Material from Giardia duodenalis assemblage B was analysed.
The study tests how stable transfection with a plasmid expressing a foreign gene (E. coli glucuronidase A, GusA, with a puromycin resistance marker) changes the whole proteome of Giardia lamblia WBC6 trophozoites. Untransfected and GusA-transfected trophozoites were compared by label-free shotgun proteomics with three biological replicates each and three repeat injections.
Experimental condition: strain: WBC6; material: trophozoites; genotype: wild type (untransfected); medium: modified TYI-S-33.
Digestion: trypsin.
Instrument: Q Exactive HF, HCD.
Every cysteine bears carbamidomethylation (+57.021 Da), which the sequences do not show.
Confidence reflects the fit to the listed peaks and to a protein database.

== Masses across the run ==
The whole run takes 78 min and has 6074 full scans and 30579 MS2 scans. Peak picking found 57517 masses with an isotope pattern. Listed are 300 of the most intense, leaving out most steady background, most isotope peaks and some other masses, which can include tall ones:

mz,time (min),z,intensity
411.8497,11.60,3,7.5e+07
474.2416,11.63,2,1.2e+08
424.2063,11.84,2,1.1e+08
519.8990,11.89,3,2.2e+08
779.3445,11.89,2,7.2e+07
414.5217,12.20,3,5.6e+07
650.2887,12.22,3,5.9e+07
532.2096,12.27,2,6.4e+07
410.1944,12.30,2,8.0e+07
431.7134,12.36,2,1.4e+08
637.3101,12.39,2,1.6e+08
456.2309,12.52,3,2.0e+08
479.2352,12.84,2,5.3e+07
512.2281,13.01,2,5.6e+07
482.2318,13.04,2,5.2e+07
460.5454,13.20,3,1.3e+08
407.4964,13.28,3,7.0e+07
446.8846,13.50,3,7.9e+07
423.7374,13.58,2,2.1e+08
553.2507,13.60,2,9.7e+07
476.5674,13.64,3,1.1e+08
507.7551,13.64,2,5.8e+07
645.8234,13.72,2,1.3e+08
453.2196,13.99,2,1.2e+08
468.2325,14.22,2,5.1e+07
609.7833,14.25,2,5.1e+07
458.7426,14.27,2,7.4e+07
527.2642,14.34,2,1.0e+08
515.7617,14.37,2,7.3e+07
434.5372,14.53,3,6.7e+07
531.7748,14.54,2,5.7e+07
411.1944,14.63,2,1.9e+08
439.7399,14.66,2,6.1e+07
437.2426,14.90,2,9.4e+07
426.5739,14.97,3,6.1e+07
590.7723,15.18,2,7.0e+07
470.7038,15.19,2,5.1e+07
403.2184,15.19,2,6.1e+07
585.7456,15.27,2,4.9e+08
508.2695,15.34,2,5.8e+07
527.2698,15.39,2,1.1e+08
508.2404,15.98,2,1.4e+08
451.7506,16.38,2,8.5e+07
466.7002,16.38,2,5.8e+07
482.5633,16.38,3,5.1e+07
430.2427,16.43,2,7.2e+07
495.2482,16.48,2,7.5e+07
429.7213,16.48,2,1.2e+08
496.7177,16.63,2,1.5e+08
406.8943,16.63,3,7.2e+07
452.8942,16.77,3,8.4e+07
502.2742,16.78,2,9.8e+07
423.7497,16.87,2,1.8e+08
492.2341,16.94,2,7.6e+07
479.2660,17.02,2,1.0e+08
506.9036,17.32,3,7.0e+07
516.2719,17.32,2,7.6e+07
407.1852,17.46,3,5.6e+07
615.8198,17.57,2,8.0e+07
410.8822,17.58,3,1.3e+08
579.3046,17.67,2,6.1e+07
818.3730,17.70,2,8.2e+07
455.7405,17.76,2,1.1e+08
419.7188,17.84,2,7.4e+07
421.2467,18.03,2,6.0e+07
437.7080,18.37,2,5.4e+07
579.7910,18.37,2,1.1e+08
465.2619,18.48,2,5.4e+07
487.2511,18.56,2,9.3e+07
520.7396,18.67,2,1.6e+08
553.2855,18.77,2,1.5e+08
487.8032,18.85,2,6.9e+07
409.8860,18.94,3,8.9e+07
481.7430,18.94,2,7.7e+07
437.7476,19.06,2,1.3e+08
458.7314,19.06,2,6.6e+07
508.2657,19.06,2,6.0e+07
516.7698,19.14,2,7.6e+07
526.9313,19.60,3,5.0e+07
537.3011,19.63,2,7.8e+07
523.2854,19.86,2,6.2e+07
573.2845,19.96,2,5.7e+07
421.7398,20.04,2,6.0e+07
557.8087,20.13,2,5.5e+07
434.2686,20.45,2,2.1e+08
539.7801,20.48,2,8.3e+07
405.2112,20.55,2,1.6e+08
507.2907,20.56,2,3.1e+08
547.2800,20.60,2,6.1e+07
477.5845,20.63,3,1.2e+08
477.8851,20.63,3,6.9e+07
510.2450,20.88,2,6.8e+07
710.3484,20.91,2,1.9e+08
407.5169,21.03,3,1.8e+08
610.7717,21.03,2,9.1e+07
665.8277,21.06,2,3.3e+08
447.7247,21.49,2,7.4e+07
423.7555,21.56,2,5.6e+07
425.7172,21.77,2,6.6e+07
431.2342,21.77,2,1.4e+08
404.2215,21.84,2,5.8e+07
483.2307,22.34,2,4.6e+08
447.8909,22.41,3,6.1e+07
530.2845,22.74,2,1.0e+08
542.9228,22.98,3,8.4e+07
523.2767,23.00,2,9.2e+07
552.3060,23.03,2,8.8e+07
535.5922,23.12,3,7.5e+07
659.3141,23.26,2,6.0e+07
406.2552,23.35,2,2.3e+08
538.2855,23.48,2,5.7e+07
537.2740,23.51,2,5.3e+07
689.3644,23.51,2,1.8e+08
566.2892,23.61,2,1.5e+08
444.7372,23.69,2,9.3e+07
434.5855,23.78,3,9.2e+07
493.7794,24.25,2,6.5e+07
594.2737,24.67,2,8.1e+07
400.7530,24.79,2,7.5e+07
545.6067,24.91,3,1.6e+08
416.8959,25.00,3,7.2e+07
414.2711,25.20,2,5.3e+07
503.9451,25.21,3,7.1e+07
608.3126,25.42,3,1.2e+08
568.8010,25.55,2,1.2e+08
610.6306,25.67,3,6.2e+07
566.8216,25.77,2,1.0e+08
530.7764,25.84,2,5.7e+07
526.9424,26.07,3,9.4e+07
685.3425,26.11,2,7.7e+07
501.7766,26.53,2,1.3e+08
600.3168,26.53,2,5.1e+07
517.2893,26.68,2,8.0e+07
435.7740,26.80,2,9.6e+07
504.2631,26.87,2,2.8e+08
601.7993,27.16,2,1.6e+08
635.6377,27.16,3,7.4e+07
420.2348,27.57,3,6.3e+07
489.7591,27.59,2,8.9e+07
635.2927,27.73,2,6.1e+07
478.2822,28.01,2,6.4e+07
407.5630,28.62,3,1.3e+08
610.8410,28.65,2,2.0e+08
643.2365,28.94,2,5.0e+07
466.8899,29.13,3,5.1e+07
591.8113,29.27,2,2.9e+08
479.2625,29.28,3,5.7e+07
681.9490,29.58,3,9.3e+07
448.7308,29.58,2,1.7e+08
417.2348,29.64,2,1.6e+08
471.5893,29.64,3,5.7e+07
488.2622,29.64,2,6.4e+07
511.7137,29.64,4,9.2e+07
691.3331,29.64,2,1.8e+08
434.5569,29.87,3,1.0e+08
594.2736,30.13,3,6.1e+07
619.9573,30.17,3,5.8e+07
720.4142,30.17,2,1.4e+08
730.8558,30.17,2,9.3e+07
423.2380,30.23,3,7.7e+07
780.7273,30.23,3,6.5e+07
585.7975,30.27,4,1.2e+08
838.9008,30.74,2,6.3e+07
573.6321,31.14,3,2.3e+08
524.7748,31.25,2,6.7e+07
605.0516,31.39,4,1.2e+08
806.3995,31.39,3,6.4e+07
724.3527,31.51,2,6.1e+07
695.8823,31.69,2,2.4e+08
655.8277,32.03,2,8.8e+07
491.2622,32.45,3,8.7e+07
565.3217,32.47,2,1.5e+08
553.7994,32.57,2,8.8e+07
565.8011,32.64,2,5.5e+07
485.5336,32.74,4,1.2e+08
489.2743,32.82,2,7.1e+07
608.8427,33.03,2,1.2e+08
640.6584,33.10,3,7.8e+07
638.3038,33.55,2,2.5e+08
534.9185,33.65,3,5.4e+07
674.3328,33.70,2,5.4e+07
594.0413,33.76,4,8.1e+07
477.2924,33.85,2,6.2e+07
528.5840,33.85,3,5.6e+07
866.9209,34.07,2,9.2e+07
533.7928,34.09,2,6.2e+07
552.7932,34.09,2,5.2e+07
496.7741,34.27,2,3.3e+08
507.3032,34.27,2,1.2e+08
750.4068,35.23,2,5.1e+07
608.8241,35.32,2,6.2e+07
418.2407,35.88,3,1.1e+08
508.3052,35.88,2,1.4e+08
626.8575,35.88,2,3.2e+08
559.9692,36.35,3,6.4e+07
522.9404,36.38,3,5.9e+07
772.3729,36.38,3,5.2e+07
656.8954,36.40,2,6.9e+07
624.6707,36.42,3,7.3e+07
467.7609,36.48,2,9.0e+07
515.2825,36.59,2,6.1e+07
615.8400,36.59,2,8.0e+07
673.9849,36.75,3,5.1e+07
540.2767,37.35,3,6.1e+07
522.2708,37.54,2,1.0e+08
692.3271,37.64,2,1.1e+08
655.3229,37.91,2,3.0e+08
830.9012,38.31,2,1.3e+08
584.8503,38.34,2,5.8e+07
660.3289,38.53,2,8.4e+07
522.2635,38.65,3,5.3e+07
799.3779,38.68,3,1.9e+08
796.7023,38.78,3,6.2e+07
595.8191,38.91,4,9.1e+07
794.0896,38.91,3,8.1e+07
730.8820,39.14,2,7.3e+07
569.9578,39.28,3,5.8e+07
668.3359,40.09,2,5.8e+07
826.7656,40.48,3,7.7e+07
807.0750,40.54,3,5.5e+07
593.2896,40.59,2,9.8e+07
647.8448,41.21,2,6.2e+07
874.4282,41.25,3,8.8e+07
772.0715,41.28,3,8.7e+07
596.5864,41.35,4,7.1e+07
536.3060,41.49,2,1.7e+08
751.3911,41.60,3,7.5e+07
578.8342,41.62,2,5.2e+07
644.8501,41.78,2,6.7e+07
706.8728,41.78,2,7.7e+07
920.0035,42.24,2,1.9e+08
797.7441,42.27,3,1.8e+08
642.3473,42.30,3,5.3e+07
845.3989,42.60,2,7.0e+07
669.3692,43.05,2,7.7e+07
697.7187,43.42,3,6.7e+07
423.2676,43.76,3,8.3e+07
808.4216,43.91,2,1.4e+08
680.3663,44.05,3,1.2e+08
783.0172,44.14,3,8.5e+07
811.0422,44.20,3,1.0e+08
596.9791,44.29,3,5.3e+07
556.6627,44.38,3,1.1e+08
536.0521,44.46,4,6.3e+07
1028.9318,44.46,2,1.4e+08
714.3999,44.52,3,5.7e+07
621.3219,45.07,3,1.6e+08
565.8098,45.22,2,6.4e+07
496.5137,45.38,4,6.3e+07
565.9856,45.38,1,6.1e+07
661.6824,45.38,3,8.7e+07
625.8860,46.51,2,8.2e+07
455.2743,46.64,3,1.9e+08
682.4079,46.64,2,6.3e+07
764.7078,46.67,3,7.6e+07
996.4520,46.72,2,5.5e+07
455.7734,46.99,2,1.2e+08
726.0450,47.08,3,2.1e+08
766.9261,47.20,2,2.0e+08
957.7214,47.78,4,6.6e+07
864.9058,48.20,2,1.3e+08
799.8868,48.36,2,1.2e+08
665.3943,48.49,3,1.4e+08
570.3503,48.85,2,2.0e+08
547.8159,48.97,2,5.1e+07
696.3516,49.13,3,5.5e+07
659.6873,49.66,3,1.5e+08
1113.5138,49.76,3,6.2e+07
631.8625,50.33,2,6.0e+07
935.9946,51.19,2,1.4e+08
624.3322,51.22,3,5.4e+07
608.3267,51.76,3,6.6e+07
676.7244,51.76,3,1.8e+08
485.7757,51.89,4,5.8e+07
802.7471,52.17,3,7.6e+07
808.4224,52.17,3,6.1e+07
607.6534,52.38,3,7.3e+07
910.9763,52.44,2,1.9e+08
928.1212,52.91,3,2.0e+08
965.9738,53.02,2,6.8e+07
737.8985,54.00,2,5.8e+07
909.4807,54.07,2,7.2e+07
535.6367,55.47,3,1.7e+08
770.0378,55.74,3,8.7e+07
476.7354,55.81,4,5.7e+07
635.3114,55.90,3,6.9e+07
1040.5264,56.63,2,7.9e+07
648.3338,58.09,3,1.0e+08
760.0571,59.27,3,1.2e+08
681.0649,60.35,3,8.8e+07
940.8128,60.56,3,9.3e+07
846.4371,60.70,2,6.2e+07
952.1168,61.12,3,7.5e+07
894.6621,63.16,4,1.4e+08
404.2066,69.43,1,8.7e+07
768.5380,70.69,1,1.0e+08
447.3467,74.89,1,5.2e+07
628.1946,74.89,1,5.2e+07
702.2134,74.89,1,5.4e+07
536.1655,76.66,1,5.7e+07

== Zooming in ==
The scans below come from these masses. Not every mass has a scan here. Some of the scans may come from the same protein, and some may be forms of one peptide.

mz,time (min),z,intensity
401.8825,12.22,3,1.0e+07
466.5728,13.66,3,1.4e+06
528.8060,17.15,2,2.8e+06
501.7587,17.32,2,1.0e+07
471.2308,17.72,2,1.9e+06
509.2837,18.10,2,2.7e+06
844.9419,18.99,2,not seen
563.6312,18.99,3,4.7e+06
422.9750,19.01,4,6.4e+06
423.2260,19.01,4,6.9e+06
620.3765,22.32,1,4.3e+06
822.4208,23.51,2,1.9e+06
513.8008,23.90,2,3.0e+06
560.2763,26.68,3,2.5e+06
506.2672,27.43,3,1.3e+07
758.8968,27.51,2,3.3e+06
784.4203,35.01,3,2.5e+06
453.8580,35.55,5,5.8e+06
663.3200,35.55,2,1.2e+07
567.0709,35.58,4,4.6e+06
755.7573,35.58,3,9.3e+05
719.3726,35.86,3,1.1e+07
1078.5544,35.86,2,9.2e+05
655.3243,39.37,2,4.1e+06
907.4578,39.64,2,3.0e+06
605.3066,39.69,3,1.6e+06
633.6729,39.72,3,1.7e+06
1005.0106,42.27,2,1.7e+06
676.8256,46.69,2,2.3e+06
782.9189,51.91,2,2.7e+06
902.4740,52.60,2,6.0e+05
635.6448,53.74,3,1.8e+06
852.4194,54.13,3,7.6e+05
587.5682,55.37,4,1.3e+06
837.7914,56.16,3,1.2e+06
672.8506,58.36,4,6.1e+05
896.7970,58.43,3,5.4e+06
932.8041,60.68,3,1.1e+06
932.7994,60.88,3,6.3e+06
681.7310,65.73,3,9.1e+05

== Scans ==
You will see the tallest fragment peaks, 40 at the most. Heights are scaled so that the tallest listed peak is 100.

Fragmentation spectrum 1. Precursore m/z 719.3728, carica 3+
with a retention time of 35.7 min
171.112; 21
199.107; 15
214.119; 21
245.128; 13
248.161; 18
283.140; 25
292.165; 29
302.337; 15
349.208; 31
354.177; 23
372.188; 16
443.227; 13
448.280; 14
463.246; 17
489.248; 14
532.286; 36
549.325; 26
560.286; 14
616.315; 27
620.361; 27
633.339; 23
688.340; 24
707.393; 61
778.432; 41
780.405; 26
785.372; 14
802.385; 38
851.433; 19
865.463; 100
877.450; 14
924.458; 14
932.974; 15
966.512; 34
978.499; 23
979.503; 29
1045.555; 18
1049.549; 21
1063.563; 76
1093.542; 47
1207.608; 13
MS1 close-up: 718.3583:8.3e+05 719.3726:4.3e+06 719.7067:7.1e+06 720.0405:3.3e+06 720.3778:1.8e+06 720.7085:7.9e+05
Annotation: y2 (248.16), y3 (349.21), y4 (448.28), y5 (549.33), y6 (620.36), y7 (707.39), y8 (778.43), y9 (865.46), y10 (966.51), y11 (1063.56), y11++ (532.29), y18++ (932.97), b2 (292.17), b5 (633.34), b6 (780.41), b8 (979.50), b9 (1093.54), y11-H2O (1045.56), y18-NH3++ (924.46), b3-NH3 (372.19), b5-NH3 (616.32), internal PT-CO (171.11), internal PT (199.11), internal PF (245.13), internal PPFF (489.25), internal PPFFA (560.29)
Peptide candidates:
1. KYPPFFAQNPTSASATVTTK: near certain, 99%

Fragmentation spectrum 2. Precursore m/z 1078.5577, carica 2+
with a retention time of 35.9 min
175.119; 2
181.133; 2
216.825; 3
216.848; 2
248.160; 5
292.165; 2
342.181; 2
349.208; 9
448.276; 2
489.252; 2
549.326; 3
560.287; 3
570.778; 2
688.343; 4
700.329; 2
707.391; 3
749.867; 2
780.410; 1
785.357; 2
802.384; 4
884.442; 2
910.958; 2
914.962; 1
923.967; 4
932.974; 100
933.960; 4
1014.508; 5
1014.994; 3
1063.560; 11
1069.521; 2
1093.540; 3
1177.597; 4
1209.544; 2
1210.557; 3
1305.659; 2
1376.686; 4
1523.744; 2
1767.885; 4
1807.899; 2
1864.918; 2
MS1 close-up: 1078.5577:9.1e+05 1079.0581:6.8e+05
The same neutral mass as scan 1, in a different charge state and at about the same time. Recurring here: scan 1's b9, y2, y3, y4, y5, y7, y11 and y18++.
Annotation: y2 (248.16), y3 (349.21), y4 (448.28), y5 (549.33), y7 (707.39), y11 (1063.56), y12 (1177.60), y13 (1305.66), y14 (1376.69), y17 (1767.89), y17++ (884.44), y18 (1864.92), y18++ (932.97), y19++ (1014.51), b2 (292.17), b6 (780.41), b9 (1093.54), b17 (1807.90), y18-H2O++ (923.97), internal PPF (342.18), internal PPFF (489.25), internal PPFFA (560.29), internal PPFFAQ (688.34)
Peptide candidates:
1. KYPPFFAQNPTSASATVTTK: near certain, 99%

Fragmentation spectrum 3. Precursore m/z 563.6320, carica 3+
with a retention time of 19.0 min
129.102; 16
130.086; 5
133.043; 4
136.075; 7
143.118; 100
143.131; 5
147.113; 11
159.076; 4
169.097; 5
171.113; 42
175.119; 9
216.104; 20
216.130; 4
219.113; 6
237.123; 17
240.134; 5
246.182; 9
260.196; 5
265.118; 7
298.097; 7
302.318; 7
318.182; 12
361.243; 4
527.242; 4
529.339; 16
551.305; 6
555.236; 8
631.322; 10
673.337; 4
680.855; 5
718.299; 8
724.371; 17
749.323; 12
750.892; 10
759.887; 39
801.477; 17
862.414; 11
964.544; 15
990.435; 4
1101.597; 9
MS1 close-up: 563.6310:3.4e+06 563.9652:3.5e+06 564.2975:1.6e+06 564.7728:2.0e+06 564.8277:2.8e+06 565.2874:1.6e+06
Annotation: y1 (147.11), y2 (260.20), y3 (361.24), y5 (529.34), y8 (801.48), y9 (964.54), y10 (1101.60), y10++ (551.31), y11++ (631.32), y12++ (680.86), y13++ (724.37), y14++ (759.89), b2 (171.11), y1-H2O (129.10), y1-NH3 (130.09), a2 (143.12), internal AS (159.08), internal PA (169.10), internal CH (298.10), C(cam) immonium (133.04), Y immonium (136.08)
Peptide candidates:
1. AVASVCHYGSKPATLK: near certain, 99%

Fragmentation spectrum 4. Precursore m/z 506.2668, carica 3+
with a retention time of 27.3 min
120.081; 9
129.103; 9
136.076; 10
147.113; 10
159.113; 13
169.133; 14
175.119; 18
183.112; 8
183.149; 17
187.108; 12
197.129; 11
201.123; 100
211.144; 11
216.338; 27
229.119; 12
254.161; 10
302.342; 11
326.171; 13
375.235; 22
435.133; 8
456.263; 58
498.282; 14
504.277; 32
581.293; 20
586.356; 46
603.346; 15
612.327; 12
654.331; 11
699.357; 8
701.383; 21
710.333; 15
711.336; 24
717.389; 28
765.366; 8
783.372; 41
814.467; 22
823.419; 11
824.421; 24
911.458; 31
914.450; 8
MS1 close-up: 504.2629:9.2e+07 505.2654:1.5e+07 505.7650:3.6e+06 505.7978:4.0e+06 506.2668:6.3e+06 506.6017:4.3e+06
Annotation: y1 (175.12), y3 (375.24), y4 (504.28), y5 (603.35), y6 (717.39), b2 (254.16), b4 (498.28), b5 (612.33), b6 (699.36), b8 (914.45), b7-NH3 (783.37), F immonium (120.08)
Peptide candidates:
1. RPPFNSTNVESLR: near certain, 99%

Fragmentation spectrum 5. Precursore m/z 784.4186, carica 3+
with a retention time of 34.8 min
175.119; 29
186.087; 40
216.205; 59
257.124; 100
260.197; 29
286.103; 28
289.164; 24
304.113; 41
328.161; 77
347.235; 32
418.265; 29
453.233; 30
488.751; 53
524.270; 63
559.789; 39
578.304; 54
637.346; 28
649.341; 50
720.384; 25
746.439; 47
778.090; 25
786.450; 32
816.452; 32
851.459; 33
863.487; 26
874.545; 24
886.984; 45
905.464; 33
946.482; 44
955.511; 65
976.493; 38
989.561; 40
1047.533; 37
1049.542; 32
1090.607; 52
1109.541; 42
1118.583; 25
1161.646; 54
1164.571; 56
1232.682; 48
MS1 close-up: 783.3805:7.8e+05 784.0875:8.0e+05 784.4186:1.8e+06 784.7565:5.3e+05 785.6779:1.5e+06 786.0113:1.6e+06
Annotation: y2 (260.20), y4 (418.27), y8 (746.44), y10 (989.56), y11 (1090.61), y12 (1161.65), y13 (1232.68), y19++ (851.46), y20++ (886.98), y21++ (955.51), b2 (186.09), b3 (257.12), b4 (328.16), b6 (578.30), b7 (649.34), b8 (720.38), b10 (905.46), b10++ (453.23), b11 (976.49), b11++ (488.75), b12 (1047.53), b12++ (524.27), b13++ (559.79), p-H2O+++ (778.09)
Peptide candidates:
1. ANAALHAANAAAAAATDKSAAVASLK with an M+1 precursor: near certain, 99%

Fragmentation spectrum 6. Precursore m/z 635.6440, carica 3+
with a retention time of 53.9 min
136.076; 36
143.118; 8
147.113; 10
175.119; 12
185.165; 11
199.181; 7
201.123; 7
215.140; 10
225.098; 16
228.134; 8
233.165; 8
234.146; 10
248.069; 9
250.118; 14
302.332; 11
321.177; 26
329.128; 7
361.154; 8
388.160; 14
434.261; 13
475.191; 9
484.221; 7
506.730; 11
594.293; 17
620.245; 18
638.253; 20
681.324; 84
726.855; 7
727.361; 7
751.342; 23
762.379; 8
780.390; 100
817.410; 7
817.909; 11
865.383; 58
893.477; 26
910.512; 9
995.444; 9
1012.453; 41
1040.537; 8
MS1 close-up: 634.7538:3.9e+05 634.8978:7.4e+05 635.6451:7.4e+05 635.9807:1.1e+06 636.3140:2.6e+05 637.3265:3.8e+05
Annotation: y1 (147.11), y2 (234.15), y3 (321.18), y4 (434.26), y5 (594.29), y6 (681.32), y7 (780.39), y8 (893.48), y9 (1040.54), b2 (225.10), b3 (388.16), b4 (475.19), b5 (638.25), b6 (751.34), b7 (865.38), b8 (1012.45), b8++ (506.73), y7-H2O (762.38), b5-H2O (620.25), internal LS (201.12), internal LN (228.13), internal SC (248.07), internal SCL (361.15), Y immonium (136.08)
Peptide candidates:
1. SHYSYLNFLVSCLSSK: near certain, 99%

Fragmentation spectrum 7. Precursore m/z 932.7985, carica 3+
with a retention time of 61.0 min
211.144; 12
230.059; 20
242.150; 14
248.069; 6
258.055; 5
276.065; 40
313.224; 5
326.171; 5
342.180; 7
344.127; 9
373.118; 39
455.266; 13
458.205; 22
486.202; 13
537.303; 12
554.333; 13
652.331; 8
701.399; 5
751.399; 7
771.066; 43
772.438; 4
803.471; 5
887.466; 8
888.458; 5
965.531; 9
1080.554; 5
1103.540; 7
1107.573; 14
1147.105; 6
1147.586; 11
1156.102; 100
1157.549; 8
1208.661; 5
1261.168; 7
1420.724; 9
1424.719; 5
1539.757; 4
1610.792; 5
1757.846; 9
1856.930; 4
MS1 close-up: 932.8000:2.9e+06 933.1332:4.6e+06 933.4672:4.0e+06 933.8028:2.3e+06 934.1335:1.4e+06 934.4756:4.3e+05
Annotation: y4 (537.30), y5 (652.33), y6 (751.40), y8 (965.53), y9 (1080.55), y10 (1208.66), y12 (1424.72), y13 (1539.76), y14 (1610.79), y15 (1757.85), y16 (1856.93), y19++ (1107.57), y20++ (1156.10), y22++ (1261.17), b2 (276.07), b3 (373.12), b4 (486.20), y20-NH3++ (1147.59), b2-H2O (258.06), a2 (248.07), a4 (458.21), internal PL (211.14), internal DPL (326.17), internal PPF (342.18), internal LPPF (455.27), internal PPFIV (554.33), internal PPFIVF (701.40)
Peptide candidates:
1. CDPLPPFIVFADTDKDTLVDNYLK: near certain, 99%

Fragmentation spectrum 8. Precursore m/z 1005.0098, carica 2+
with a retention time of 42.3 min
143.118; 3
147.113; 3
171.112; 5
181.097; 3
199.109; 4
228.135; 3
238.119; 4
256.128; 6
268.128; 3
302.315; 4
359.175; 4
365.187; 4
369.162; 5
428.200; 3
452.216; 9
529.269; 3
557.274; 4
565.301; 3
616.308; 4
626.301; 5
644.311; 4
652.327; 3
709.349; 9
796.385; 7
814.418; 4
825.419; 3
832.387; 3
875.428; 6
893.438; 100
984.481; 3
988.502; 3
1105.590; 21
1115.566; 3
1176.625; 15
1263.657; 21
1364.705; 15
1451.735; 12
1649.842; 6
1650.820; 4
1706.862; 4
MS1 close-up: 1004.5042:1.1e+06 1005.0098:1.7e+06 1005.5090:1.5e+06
Annotation: y1 (147.11), y3 (365.19), y4 (452.22), y5 (565.30), y6 (652.33), y7 (709.35), y8 (796.39), y9 (893.44), y11 (1105.59), y12 (1176.63), y13 (1263.66), y14 (1364.71), y15 (1451.74), y17 (1649.84), y17++ (825.42), y18 (1706.86), b2 (171.11), b4 (359.18), b6 (557.27), b7 (644.31), b9 (832.39), b12 (1115.57), y9-H2O (875.43), y10-H2O (988.50), b7-H2O (626.30), b11-H2O (984.48), a2 (143.12), a7 (616.31), internal PT-H2O (181.10), internal PT (199.11), internal GPT-H2O (238.12), internal GPT (256.13)
Peptide candidates:
1. GLMGPTSTSAVLPSGSLSSMK with an M+1 precursor: near certain, 99%

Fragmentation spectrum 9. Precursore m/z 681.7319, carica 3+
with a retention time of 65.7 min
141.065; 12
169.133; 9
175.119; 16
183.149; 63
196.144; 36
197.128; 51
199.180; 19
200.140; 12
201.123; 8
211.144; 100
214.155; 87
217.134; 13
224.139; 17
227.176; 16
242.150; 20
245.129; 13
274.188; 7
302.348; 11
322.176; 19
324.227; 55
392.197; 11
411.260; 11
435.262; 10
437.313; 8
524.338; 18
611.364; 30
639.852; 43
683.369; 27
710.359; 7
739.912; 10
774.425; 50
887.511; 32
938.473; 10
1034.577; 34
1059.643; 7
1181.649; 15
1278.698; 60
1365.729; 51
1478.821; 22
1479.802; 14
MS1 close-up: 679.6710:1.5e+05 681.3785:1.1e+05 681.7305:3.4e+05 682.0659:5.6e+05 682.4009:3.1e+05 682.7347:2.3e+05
Annotation: y1 (175.12), y2 (274.19), y5 (611.36), y6 (774.43), y7 (887.51), y8 (1034.58), y9 (1181.65), y10 (1278.70), y10++ (639.85), y11 (1365.73), y11++ (683.37), y12 (1478.82), y12++ (739.91), b2 (242.15), b2-H2O (224.14), b3-NH3 (322.18), b4-NH3 (435.26), a2 (214.16), internal LP-CO (183.15), internal LI-CO (199.18), internal IS (201.12), internal LP (211.14), internal PF-CO (217.13), internal LI (227.18), internal PF (245.13), internal LPL (324.23), internal PFF (392.20), internal IISP (411.26), internal LPLI (437.31)
Peptide candidates:
1. QLPLIISPFFLYSHIVR: near certain, 99%

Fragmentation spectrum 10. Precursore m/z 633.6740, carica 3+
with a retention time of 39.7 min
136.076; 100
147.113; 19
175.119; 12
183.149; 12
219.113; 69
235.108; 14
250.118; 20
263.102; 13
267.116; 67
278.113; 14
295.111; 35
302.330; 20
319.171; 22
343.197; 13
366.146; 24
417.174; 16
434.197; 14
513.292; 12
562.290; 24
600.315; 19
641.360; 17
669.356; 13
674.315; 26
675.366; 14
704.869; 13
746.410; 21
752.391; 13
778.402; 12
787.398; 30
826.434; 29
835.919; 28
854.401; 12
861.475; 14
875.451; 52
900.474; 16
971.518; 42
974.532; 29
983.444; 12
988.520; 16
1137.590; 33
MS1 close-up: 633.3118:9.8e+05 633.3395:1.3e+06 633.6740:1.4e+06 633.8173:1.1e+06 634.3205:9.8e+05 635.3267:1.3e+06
Annotation: y1 (175.12), y3 (319.17), y4 (434.20), y5 (562.29), y6 (675.37), y7 (746.41), y8 (875.45), y9 (974.53), y10 (1137.59), y12++ (669.36), y13++ (704.87), y14++ (778.40), y15++ (835.92), y16+++ (600.32), b3 (343.20), y4-NH3 (417.17), internal FA (219.11), internal DF-CO (235.11), internal DF (263.10), Y immonium (136.08)
Peptide candidates:
1. VKDFATVYVEAIKDSGR with an M+1 precursor: very likely, 90%
From: Apolipoprotein A-I (APOA1, P15497, Bos taurus), a common contaminant

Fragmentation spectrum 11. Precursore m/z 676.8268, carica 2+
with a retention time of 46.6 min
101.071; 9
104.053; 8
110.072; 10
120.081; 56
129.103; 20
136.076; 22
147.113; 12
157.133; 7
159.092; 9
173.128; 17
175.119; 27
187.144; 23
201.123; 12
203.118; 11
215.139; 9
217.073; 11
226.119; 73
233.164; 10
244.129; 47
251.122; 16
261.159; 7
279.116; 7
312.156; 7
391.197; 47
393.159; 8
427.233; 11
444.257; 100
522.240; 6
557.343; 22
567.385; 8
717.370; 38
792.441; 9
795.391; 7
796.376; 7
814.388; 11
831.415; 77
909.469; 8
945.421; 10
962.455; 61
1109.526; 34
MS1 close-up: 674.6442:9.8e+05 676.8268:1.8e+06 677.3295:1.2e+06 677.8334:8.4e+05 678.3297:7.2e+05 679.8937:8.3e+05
Annotation: y1 (175.12), y4 (444.26), y5 (557.34), y6 (717.37), y7 (831.42), y8 (962.46), y9 (1109.53), b2 (244.13), b3 (391.20), b4 (522.24), y4-NH3 (427.23), y7-NH3 (814.39), y8-NH3 (945.42), b2-H2O (226.12), internal IF-CO (233.16), internal FM-CO (251.12), internal IF (261.16), internal FM (279.12), internal FMN (393.16), M immonium (104.05), F immonium (120.08)
Peptide candidates:
1. [Carbamyl]-SIFMNCLPATR: very likely, 90%

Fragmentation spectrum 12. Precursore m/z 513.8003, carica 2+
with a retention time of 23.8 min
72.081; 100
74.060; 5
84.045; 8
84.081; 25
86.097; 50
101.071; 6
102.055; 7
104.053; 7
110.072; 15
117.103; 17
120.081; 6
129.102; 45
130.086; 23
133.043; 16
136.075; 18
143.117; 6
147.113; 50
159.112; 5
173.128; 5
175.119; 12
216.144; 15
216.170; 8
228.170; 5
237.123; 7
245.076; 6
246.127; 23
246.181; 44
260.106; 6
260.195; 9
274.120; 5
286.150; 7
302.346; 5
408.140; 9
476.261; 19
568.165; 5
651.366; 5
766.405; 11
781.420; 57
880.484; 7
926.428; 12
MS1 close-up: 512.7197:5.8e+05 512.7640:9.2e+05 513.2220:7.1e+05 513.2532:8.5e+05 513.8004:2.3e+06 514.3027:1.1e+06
Annotation: y1 (147.11), y2 (246.18), b2 (286.15), b7 (781.42), b8 (880.48), y1-H2O (129.10), y1-NH3 (130.09), y2-H2O (228.17), a1 (102.06), V immonium (72.08), K-NH3 immonium (84.08), L/I immonium (86.10)
Peptide candidates:
1. [Acetyl]-SRPVIADVK: toss-up, 50%

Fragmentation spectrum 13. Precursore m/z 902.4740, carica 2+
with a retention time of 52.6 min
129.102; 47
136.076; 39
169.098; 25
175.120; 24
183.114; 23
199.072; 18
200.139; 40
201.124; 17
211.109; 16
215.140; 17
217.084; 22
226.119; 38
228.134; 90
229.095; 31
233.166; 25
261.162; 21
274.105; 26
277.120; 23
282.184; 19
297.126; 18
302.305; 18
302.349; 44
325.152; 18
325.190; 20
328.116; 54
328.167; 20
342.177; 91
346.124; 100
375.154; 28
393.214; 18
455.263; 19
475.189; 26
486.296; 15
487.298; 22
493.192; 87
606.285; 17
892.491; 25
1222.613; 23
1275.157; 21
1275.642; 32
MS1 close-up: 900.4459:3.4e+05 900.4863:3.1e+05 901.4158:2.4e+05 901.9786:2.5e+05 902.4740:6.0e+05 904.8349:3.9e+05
Annotation: y1-H2O (129.10)
Peptide candidates:
1. MPLCTLRQMLGEARK: long shot, 35%

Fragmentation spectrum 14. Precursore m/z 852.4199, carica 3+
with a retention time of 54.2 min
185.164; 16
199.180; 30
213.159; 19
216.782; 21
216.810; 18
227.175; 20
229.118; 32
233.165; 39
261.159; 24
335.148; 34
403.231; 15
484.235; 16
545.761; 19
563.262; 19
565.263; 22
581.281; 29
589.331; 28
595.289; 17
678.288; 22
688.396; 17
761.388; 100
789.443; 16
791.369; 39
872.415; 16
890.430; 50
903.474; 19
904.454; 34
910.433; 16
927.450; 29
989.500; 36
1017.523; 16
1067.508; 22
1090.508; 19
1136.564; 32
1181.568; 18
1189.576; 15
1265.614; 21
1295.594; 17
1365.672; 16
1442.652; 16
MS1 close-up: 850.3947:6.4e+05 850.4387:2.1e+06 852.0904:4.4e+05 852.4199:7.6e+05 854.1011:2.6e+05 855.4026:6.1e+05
Annotation: y5 (565.26), y7 (761.39), y8 (890.43), y9 (989.50), y10 (1136.56), y11 (1265.61), b2 (227.18), b9 (927.45), b10 (1090.51), b11 (1189.58), y8-H2O (872.42), b9-NH3 (910.43), a2 (199.18), internal VE (229.12)
Peptide candidates:
1. IINTGADNQYVVEFVEPVTDAMK with an M+2 precursor: very likely, 90%

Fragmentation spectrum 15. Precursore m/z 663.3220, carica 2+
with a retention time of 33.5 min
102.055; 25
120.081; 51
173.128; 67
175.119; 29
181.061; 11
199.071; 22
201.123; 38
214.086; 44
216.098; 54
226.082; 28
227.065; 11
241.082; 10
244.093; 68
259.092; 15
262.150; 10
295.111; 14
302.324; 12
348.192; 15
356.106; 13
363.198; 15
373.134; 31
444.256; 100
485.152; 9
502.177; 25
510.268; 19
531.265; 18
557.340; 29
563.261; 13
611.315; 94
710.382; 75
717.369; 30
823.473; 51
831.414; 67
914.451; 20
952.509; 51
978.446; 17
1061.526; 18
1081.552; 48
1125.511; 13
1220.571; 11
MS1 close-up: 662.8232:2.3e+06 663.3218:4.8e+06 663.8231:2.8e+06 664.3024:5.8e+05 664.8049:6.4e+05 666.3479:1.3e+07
Compared with scan 11, this peptide measures about 27.01 Da lighter. The peaks in common include that scan's y1, y4, y5, y6 and y7.
Annotation: y1 (175.12), y4 (444.26), y5 (557.34), y6 (717.37), y7 (831.41), y8 (978.45), y9 (1125.51), y9++ (563.26), b2 (201.12), b3 (348.19), y8-CH4SO (914.45), y9-CH4SO++ (531.27), a2 (173.13), F immonium (120.08)
Peptide candidates:
1. SIFM[Oxidation]NCLPATR: near certain, 99%
Likely co-fragmented peptide: NEEELVTFTSR, charge 2, m/z 662.82; its peaks: b2 (244.09), y2 (262.15), y3 (363.20), b3 (373.13), b4 (502.18), y4 (510.27), y5 (611.32), y6 (710.38), y8 (952.51), y9 (1081.55)

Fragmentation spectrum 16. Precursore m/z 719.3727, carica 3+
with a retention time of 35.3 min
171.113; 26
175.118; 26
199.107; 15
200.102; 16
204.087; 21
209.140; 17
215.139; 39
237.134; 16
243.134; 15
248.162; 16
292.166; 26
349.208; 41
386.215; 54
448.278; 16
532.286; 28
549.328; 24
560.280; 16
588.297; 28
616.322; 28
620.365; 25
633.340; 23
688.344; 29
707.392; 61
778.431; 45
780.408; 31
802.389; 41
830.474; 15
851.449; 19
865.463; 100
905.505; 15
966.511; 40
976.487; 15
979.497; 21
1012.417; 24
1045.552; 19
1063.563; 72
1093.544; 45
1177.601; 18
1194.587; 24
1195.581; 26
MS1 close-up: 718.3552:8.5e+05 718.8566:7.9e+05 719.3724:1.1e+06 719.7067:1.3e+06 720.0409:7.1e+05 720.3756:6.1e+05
The same precursor as scan 1 and at about the same time. The peaks in common include scan 1's y5, y6, y7, y8, y9, y10, y11 and y11++.
Annotation: y2 (248.16), y3 (349.21), y4 (448.28), y5 (549.33), y6 (620.37), y7 (707.39), y8 (778.43), y9 (865.46), y10 (966.51), y11 (1063.56), y11++ (532.29), y12 (1177.60), b2 (292.17), b5 (633.34), b6 (780.41), b7 (851.45), b8 (979.50), b9 (1093.54), y11-H2O (1045.55), b5-NH3 (616.32), internal PT-CO (171.11), internal PT (199.11), internal AQ (200.10), internal PPFFAQ (688.34)
Peptide candidates:
1. KYPPFFAQNPTSASATVTTK: near certain, 99%

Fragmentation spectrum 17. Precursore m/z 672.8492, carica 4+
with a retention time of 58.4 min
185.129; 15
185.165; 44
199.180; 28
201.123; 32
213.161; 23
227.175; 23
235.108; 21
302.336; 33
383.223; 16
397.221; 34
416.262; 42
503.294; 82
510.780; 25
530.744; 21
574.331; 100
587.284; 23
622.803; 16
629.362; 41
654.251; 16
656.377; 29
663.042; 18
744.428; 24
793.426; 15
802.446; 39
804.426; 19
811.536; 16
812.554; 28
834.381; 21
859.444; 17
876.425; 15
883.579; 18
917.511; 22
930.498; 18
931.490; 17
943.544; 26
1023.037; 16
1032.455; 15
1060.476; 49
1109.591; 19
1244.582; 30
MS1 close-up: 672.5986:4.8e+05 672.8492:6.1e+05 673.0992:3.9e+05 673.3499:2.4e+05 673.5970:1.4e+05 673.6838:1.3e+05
Annotation: y4 (416.26), y5 (503.29), y6 (574.33), y8 (802.45), y10 (930.50), b2 (213.16), b10 (1060.48), b10++ (530.74), b11++ (587.28), b12++ (622.80), y7-NH3 (656.38), a2 (185.17), internal LA (185.13), internal LL-CO (199.18), internal LL (227.18)
Peptide candidates:
1. LVSKDDTGDELALLADTGAEVASGALR with an M+1 precursor: very likely, 90%

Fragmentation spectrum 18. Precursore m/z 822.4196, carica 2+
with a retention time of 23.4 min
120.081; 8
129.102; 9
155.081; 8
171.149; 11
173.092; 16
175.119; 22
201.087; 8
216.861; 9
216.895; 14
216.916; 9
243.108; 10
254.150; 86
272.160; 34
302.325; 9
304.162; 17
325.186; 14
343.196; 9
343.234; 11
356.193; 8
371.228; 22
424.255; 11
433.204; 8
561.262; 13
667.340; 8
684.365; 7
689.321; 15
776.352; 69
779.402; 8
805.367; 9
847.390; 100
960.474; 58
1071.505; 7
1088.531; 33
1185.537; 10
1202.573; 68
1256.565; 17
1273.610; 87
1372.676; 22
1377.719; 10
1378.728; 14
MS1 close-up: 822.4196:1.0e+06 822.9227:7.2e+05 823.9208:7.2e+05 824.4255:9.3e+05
Annotation: y1 (175.12), y2 (304.16), y3 (433.20), y4 (561.26), y5 (689.32), y6 (776.35), y7 (847.39), y8 (960.47), y9 (1088.53), y10 (1202.57), y11 (1273.61), y12 (1372.68), b2 (173.09), b3 (272.16), b4 (371.23), b7 (684.37), y9-NH3 (1071.51), y10-NH3 (1185.54), b2-H2O (155.08), b3-H2O (254.15), b5-H2O (424.26), b7-NH3 (667.34), a4 (343.23), internal NQ (243.11), internal NQL (356.19)
Peptide candidates:
1. ATVVANQLASQQEER: near certain, 99%
From: Protein 21.1 (QR46_2724, A0A132NTB5)

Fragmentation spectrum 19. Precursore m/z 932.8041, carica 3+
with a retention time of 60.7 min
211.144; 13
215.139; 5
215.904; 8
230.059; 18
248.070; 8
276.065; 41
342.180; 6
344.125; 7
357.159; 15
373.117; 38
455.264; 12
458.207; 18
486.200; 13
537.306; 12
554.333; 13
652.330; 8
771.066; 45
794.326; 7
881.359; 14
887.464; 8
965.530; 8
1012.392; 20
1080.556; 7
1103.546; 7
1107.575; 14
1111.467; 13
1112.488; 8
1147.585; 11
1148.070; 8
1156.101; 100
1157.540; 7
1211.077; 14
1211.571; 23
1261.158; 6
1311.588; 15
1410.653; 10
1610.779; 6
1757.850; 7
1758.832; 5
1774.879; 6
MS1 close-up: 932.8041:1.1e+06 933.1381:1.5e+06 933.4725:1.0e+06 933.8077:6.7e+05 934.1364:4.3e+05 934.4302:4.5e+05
The same precursor as scan 7 and at about the same time. The peaks in common include scan 7's y5, y8, y9, y14, y15, y19++, y20++ and y22++.
Annotation: y4 (537.31), y5 (652.33), y8 (965.53), y9 (1080.56), y14 (1610.78), y15 (1757.85), y19++ (1107.58), y20++ (1156.10), y22++ (1261.16), b2 (276.07), b3 (373.12), b4 (486.20), y20-NH3++ (1147.59), a2 (248.07), a4 (458.21), internal PL (211.14), internal TL (215.14), internal PPF (342.18), internal LPPF (455.26), internal PPFIV (554.33)
Peptide candidates:
1. CDPLPPFIVFADTDKDTLVDNYLK: very likely, 90%

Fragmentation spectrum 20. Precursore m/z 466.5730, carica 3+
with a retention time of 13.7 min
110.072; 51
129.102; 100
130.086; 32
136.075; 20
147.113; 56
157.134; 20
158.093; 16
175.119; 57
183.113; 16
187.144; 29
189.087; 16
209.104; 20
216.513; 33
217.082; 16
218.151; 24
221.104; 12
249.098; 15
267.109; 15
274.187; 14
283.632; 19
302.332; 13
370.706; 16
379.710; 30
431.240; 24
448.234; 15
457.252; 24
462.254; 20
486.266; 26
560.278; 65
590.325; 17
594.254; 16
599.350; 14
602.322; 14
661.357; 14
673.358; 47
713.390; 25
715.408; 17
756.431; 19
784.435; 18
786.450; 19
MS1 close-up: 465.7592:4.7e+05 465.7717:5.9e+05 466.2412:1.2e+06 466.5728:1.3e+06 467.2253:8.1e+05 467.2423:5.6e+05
Annotation: y1 (175.12), y4 (431.24), y5 (560.28), y6 (673.36), y7 (786.45), y8++ (462.25), b2 (267.11), y1-NH3 (158.09), b2-H2O (249.10), b5-H2O (594.25), H immonium (110.07)
Peptide candidates:
1. EHHAHLIEANAR: near certain, 99%
Likely co-fragmented peptide: RLSEINAK, charge 2, m/z 465.77; its peaks: y1 (147.11), y2 (218.15), b4 (486.27), b5 (599.35), b6 (713.39), b7 (784.44)

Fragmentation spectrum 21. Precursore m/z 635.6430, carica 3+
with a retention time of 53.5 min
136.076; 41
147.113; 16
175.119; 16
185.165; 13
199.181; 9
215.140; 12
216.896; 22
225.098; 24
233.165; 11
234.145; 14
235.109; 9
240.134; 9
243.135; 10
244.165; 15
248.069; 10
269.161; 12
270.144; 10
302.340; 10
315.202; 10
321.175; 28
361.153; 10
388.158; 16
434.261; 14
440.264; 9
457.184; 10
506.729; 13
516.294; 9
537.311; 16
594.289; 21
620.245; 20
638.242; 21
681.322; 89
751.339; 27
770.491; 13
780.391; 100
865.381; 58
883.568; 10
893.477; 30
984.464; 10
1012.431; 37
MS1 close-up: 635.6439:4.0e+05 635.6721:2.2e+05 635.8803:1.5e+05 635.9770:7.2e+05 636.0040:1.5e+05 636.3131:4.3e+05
Same precursor as scan 6 and at about the same time. The peaks in common include that scan's y1, y2, y3, y4, y5, y6, y7 and y8.
Annotation: y1 (147.11), y2 (234.15), y3 (321.18), y4 (434.26), y5 (594.29), y6 (681.32), y7 (780.39), y8 (893.48), b2 (225.10), b3 (388.16), b6 (751.34), b7 (865.38), b8++ (506.73), b4-H2O (457.18), b5-H2O (620.25), internal SC (248.07), internal SCL (361.15), Y immonium (136.08)
Peptide candidates:
1. SHYSYLNFLVSCLSSK: near certain, 99%

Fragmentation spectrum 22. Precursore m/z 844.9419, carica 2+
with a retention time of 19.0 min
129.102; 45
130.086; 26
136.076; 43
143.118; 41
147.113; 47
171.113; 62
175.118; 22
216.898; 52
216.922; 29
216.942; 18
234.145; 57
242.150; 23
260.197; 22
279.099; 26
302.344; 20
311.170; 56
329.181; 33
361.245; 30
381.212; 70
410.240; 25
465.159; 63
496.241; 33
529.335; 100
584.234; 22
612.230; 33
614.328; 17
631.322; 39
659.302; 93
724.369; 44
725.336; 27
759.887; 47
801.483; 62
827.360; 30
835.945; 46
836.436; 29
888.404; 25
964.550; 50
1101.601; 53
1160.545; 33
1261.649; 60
Same neutral mass as scan 3, in a different charge state and at about the same time. Recurring here: that scan's y3, y5, y8, y9, y10, y11++, y13++ and y14++.
Annotation: y1 (147.11), y2 (260.20), y3 (361.25), y5 (529.34), y8 (801.48), y9 (964.55), y10 (1101.60), y11 (1261.65), y11++ (631.32), y13++ (724.37), y14++ (759.89), b2 (171.11), b3 (242.15), b4 (329.18), b7 (725.34), b8 (888.40), b11 (1160.55), y1-H2O (129.10), y1-NH3 (130.09), b4-H2O (311.17), b5-H2O (410.24), a2 (143.12), p-H2O++ (835.95), p-NH3++ (836.44), Y immonium (136.08)
Peptide candidates:
1. AVASVCHYGSKPATLK: near certain, 99%

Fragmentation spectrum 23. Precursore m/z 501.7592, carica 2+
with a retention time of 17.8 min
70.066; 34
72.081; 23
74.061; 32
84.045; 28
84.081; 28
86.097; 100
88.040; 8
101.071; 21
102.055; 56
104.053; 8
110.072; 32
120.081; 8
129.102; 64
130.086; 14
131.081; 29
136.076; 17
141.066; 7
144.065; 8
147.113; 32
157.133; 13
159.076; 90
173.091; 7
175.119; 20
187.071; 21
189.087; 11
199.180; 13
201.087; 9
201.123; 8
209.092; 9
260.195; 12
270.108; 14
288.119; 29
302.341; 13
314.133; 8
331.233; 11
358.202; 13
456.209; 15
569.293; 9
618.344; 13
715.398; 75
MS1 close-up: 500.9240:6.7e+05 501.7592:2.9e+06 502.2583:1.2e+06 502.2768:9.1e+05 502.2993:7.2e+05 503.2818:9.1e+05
Annotation: y1 (147.11), y2 (260.20), y3 (331.23), y6 (618.34), y7 (715.40), y7++ (358.20), b2 (159.08), b3 (288.12), y1-H2O (129.10), y1-NH3 (130.09), b2-H2O (141.07), b3-H2O (270.11), a1 (74.06), a2 (131.08), internal TA (173.09), internal GE (187.07), internal PDT (314.13), internal PDTAA (456.21), internal PDTAAL (569.29), P immonium (70.07), E-H2O immonium (84.05), K-NH3 immonium (84.08), L/I immonium (86.10), D immonium (88.04), E immonium (102.06)
Peptide candidates:
1. TGEPDTAALK: near certain, 99%

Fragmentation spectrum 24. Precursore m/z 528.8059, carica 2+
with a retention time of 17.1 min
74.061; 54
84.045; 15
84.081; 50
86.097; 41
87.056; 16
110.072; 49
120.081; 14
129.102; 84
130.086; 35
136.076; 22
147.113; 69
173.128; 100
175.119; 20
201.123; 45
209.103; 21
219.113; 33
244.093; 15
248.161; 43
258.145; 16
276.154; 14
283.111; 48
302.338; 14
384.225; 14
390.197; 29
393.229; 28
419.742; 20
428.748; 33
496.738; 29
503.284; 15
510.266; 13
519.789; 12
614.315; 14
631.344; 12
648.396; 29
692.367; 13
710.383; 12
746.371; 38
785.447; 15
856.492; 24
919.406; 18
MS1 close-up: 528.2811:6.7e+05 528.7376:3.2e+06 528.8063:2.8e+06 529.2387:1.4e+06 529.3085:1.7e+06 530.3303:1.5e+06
Annotation: y1 (147.11), y2 (248.16), y6 (648.40), y7 (785.45), y7++ (393.23), y8 (856.49), y8++ (428.75), b2 (201.12), b5 (510.27), b7 (710.38), y1-H2O (129.10), y1-NH3 (130.09), y7-H2O++ (384.23), y8-H2O++ (419.74), b7-H2O (692.37), a2 (173.13), internal AH (209.10), T immonium (74.06), K-NH3 immonium (84.08), L/I immonium (86.10), H immonium (110.07)
Peptide candidates:
1. SIAHTSLVTK: near certain, 99%
Likely co-fragmented peptide: M[Oxidation]YDQLNEK, charge 2, m/z 528.74; its peaks: y2 (276.15), y3 (390.20), y4 (503.28), y5 (631.34), y6 (746.37)

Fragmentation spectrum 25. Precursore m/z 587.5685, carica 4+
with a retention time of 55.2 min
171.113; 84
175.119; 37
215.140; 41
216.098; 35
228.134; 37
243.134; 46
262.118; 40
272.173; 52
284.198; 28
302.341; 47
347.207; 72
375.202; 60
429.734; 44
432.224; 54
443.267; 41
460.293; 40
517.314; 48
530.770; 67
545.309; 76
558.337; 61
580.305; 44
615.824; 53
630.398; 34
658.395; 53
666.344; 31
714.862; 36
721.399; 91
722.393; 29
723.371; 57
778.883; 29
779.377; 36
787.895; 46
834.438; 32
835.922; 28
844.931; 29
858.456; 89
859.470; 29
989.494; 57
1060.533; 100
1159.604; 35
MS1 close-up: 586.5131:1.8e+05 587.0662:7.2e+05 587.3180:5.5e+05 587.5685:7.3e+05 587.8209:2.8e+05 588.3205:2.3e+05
Annotation: y1 (175.12), y2 (272.17), y5 (558.34), y6 (721.40), y7 (858.46), y7++ (429.73), y8 (989.49), y9 (1060.53), y9++ (530.77), y10 (1159.60), y10++ (580.31), y11++ (615.82), y12++ (666.34), y13++ (723.37), y14++ (787.90), b2 (171.11), b3 (228.13), b4 (375.20), b6 (545.31), b7 (658.40), y13-NH3++ (714.86), y14-H2O++ (778.88), y14-NH3++ (779.38), y15-NH3++ (835.92), a4 (347.21), a6 (517.31), a7 (630.40), internal LE-CO (215.14), internal NT (216.10), internal LE (243.13), internal GGF (262.12), internal IGI (284.20)
Peptide candidates:
1. LGGFIGILENTAVAMHYTGKPR with an M+2 precursor: near certain, 99%

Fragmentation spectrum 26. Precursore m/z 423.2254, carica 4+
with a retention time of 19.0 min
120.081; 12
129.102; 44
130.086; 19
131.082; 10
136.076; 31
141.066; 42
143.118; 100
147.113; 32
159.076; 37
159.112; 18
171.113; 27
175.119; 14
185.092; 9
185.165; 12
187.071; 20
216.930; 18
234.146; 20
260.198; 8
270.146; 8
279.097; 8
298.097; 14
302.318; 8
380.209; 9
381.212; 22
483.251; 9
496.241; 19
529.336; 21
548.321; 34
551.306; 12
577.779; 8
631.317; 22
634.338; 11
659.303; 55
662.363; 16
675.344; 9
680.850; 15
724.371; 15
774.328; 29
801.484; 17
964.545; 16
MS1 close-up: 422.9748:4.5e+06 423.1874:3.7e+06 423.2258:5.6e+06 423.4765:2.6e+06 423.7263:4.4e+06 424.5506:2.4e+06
Annotation: y1 (147.11), y2 (260.20), y5 (529.34), y8 (801.48), y9 (964.55), y10++ (551.31), y11++ (631.32), y12++ (680.85), y13++ (724.37), y13+++ (483.25), b2 (171.11), y1-H2O (129.10), y1-NH3 (130.09), a2 (143.12), internal AS-CO (131.08), internal AS-H2O (141.07), internal AS (159.08), internal PAT (270.15), internal CH (298.10), Y immonium (136.08)
Peptide candidates:
1. AVASVCHYGSKPATLK with an M+1 precursor: near certain, 99%

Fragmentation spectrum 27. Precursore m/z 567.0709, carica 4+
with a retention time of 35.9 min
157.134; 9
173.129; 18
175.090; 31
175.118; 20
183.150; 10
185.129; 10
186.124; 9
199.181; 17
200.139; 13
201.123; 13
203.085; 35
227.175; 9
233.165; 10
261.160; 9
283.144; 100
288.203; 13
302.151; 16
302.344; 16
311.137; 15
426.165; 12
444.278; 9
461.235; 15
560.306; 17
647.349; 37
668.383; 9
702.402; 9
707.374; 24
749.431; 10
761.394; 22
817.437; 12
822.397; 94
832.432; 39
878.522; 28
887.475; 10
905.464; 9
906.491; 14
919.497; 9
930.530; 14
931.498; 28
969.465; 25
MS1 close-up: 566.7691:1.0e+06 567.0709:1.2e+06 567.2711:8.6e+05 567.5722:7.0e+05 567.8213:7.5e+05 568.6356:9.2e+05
Annotation: y1 (175.12), y6 (668.38), y7+++ (261.16), y8 (878.52), b2 (201.12), a2 (173.13)
Peptide candidates:
1. VTEEVKEPFSIKPIVTVHGR: very likely, 90%

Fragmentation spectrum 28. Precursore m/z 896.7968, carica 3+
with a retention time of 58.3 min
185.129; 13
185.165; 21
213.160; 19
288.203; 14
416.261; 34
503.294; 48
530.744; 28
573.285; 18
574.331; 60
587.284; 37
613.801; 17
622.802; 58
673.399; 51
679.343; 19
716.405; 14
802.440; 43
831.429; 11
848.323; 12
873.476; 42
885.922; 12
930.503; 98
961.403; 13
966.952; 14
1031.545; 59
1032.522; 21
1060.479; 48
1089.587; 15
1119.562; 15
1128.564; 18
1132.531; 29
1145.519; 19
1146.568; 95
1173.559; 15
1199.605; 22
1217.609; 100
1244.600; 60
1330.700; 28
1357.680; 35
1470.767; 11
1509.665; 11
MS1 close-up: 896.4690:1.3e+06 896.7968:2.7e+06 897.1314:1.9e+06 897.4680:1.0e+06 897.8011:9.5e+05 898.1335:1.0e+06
Annotation: y2 (288.20), y4 (416.26), y5 (503.29), y6 (574.33), y7 (673.40), y8 (802.44), y9 (873.48), y10 (930.50), y11 (1031.55), y12 (1146.57), y13 (1217.61), y14 (1330.70), b2 (213.16), b10 (1060.48), b10++ (530.74), b11 (1173.56), b11++ (587.28), b12 (1244.60), b12++ (622.80), b13 (1357.68), b13++ (679.34), b14 (1470.77), y12-H2O (1128.56), y13-H2O (1199.61), b12-H2O++ (613.80), a2 (185.17), internal LA (185.13)
Peptide candidates:
1. LVSKDDTGDELALLADTGAEVASGALR with an M+1 precursor: near certain, 99%

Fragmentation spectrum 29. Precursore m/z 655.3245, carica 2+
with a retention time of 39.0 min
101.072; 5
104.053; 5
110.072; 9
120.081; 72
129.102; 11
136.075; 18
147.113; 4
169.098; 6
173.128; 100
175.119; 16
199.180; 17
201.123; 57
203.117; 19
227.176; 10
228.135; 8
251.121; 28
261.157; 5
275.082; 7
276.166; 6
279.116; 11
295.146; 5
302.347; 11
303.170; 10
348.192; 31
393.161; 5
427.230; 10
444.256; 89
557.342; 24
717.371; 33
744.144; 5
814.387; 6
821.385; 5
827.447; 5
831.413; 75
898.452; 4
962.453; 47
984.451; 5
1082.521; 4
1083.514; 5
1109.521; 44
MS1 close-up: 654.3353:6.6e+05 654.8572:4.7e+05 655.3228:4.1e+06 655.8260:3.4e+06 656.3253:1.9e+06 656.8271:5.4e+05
Relative to scan 15, the neutral mass is about 16.00 Da lighter. Recurring here: scan 15's b2, b3, y1, y4, y5, y6 and y7. Shifted by that mass: scan 15's y8 to 962.45, y9 to 1109.52.
Annotation: y1 (175.12), y2 (276.17), y4 (444.26), y5 (557.34), y6 (717.37), y7 (831.41), y8 (962.45), y9 (1109.52), b2 (201.12), b3 (348.19), y4-NH3 (427.23), y7-NH3 (814.39), a2 (173.13), internal PA (169.10), internal FM-CO (251.12), internal IF (261.16), internal NC (275.08), internal FM (279.12), internal FMN (393.16), M immonium (104.05), F immonium (120.08)
Peptide candidates:
1. SIFMNCLPATR: near certain, 99%

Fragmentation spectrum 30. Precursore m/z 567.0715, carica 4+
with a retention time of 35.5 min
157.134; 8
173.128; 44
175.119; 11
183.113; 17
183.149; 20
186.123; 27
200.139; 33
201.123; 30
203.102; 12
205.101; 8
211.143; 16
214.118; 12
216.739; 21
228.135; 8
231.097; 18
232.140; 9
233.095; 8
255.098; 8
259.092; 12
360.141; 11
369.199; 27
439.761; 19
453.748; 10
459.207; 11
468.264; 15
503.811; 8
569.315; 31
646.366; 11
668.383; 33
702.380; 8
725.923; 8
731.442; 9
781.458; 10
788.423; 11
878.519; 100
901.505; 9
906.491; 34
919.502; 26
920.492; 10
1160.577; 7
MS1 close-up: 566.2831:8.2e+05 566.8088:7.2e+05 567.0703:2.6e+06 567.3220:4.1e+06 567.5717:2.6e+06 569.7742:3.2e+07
Same precursor as scan 27 and at about the same time. The peaks in common include that scan's b2, y1, y6 and y8.
Annotation: y1 (175.12), y2 (232.14), y3 (369.20), y4 (468.26), y5 (569.32), y6 (668.38), y8 (878.52), y8++ (439.76), y9++ (503.81), y13++ (725.92), b2 (201.12), b4 (459.21), b2-H2O (183.11), a2 (173.13), internal PI-CO (183.15), internal TE-CO (203.10), internal PI (211.14), internal TE (231.10), internal EE (259.09), internal TEE (360.14)
Peptide candidates:
1. VTEEVKEPFSIKPIVTVHGR: near certain, 99%

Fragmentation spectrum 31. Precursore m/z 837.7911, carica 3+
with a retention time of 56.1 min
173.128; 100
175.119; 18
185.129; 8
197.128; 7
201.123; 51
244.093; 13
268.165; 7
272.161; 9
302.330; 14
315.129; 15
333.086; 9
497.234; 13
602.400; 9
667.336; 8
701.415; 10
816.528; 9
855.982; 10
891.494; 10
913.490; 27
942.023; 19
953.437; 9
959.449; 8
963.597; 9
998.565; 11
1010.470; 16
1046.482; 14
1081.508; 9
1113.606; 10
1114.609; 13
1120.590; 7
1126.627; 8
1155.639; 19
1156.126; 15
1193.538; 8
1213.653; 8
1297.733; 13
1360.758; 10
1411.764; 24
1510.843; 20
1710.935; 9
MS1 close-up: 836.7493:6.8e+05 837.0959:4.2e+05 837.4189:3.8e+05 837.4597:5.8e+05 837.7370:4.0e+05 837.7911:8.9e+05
Annotation: y5 (602.40), y7 (816.53), y8 (963.60), y11 (1297.73), y12 (1411.76), y13 (1510.84), y15 (1710.94), y15++ (855.98), y16++ (891.49), y17++ (942.02), y18++ (998.57), y22++ (1155.64), b2 (201.12), b3 (272.16), b13 (1213.65), b6-H2O (497.23), a2 (173.13), internal AI (185.13), internal AGD (244.09), internal AGDA (315.13)
Peptide candidates:
1. TVAGDAITASIVNGNYFTLSVLRK with an M+1 precursor: near certain, 99%

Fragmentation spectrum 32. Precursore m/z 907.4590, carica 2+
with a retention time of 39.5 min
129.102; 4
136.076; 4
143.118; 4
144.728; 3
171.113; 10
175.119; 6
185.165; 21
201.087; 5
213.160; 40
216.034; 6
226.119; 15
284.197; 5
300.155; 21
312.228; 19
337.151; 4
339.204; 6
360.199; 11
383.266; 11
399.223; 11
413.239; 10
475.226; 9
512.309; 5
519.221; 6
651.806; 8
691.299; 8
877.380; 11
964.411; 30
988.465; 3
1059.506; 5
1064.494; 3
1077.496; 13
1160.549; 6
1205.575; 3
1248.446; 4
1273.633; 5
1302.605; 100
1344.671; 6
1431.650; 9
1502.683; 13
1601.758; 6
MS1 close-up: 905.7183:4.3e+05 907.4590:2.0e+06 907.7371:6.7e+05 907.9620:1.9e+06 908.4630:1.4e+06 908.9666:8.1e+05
Annotation: y1 (175.12), y3 (360.20), y4 (475.23), y6 (691.30), y7 (877.38), y8 (964.41), y9 (1077.50), y11 (1302.61), y11++ (651.81), y12 (1431.65), y13 (1502.68), y14 (1601.76), b2 (213.16), b3 (312.23), b4 (383.27), b5 (512.31), a2 (185.17), internal VA-CO (143.12), internal VA (171.11), internal AE (201.09), internal PQ (226.12), internal IVA (284.20), internal VAE (300.16), internal PQI (339.20), internal IVAE (413.24)
Peptide candidates:
1. VIVAEPQISWTDDNAR: near certain, 99%

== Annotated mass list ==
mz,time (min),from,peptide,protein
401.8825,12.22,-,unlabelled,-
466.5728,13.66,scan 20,EHHAHLIEANAR,-
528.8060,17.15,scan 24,SIAHTSLVTK,-
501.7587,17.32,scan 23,TGEPDTAALK,-
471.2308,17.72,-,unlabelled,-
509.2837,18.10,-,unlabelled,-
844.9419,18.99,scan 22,AVASVCHYGSKPATLK,-
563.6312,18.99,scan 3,AVASVCHYGSKPATLK,-
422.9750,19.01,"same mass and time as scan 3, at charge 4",AVASVCHYGSKPATLK,-
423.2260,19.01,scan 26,AVASVCHYGSKPATLK with an M+1 precursor,-
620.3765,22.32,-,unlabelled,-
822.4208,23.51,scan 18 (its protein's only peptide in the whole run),ATVVANQLASQQEER,Protein 21.1 (A0A132NTB5) (rests on one peptide)
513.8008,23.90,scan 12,[Acetyl]-SRPVIADVK (only a guess),-
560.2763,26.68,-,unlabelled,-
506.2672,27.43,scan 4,RPPFNSTNVESLR,-
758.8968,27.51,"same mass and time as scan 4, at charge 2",RPPFNSTNVESLR,-
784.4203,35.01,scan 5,ANAALHAANAAAAAATDKSAAVASLK with an M+1 precursor,-
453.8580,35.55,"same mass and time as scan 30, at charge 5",VTEEVKEPFSIKPIVTVHGR,-
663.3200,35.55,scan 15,SIFM[Oxidation]NCLPATR,-
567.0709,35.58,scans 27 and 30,VTEEVKEPFSIKPIVTVHGR,-
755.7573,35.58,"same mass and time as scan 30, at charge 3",VTEEVKEPFSIKPIVTVHGR,-
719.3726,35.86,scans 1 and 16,KYPPFFAQNPTSASATVTTK,-
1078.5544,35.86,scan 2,KYPPFFAQNPTSASATVTTK,-
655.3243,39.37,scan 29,SIFMNCLPATR,-
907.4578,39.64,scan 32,VIVAEPQISWTDDNAR,-
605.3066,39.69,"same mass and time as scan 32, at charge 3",VIVAEPQISWTDDNAR,-
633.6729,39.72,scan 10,VKDFATVYVEAIKDSGR with an M+1 precursor,"APOA1 of Bos taurus, a contaminant"
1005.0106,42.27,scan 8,GLMGPTSTSAVLPSGSLSSMK with an M+1 precursor,-
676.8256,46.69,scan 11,[Carbamyl]-SIFMNCLPATR,-
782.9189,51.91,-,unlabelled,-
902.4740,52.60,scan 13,MPLCTLRQMLGEARK (only a guess),-
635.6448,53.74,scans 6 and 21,SHYSYLNFLVSCLSSK,-
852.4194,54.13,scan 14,IINTGADNQYVVEFVEPVTDAMK with an M+2 precursor,-
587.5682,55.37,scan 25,LGGFIGILENTAVAMHYTGKPR with an M+2 precursor,-
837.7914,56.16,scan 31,TVAGDAITASIVNGNYFTLSVLRK with an M+1 precursor,-
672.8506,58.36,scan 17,LVSKDDTGDELALLADTGAEVASGALR with an M+1 precursor,-
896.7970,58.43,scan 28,LVSKDDTGDELALLADTGAEVASGALR with an M+1 precursor,-
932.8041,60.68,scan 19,CDPLPPFIVFADTDKDTLVDNYLK,-
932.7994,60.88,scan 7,CDPLPPFIVFADTDKDTLVDNYLK,-
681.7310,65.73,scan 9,QLPLIISPFFLYSHIVR,-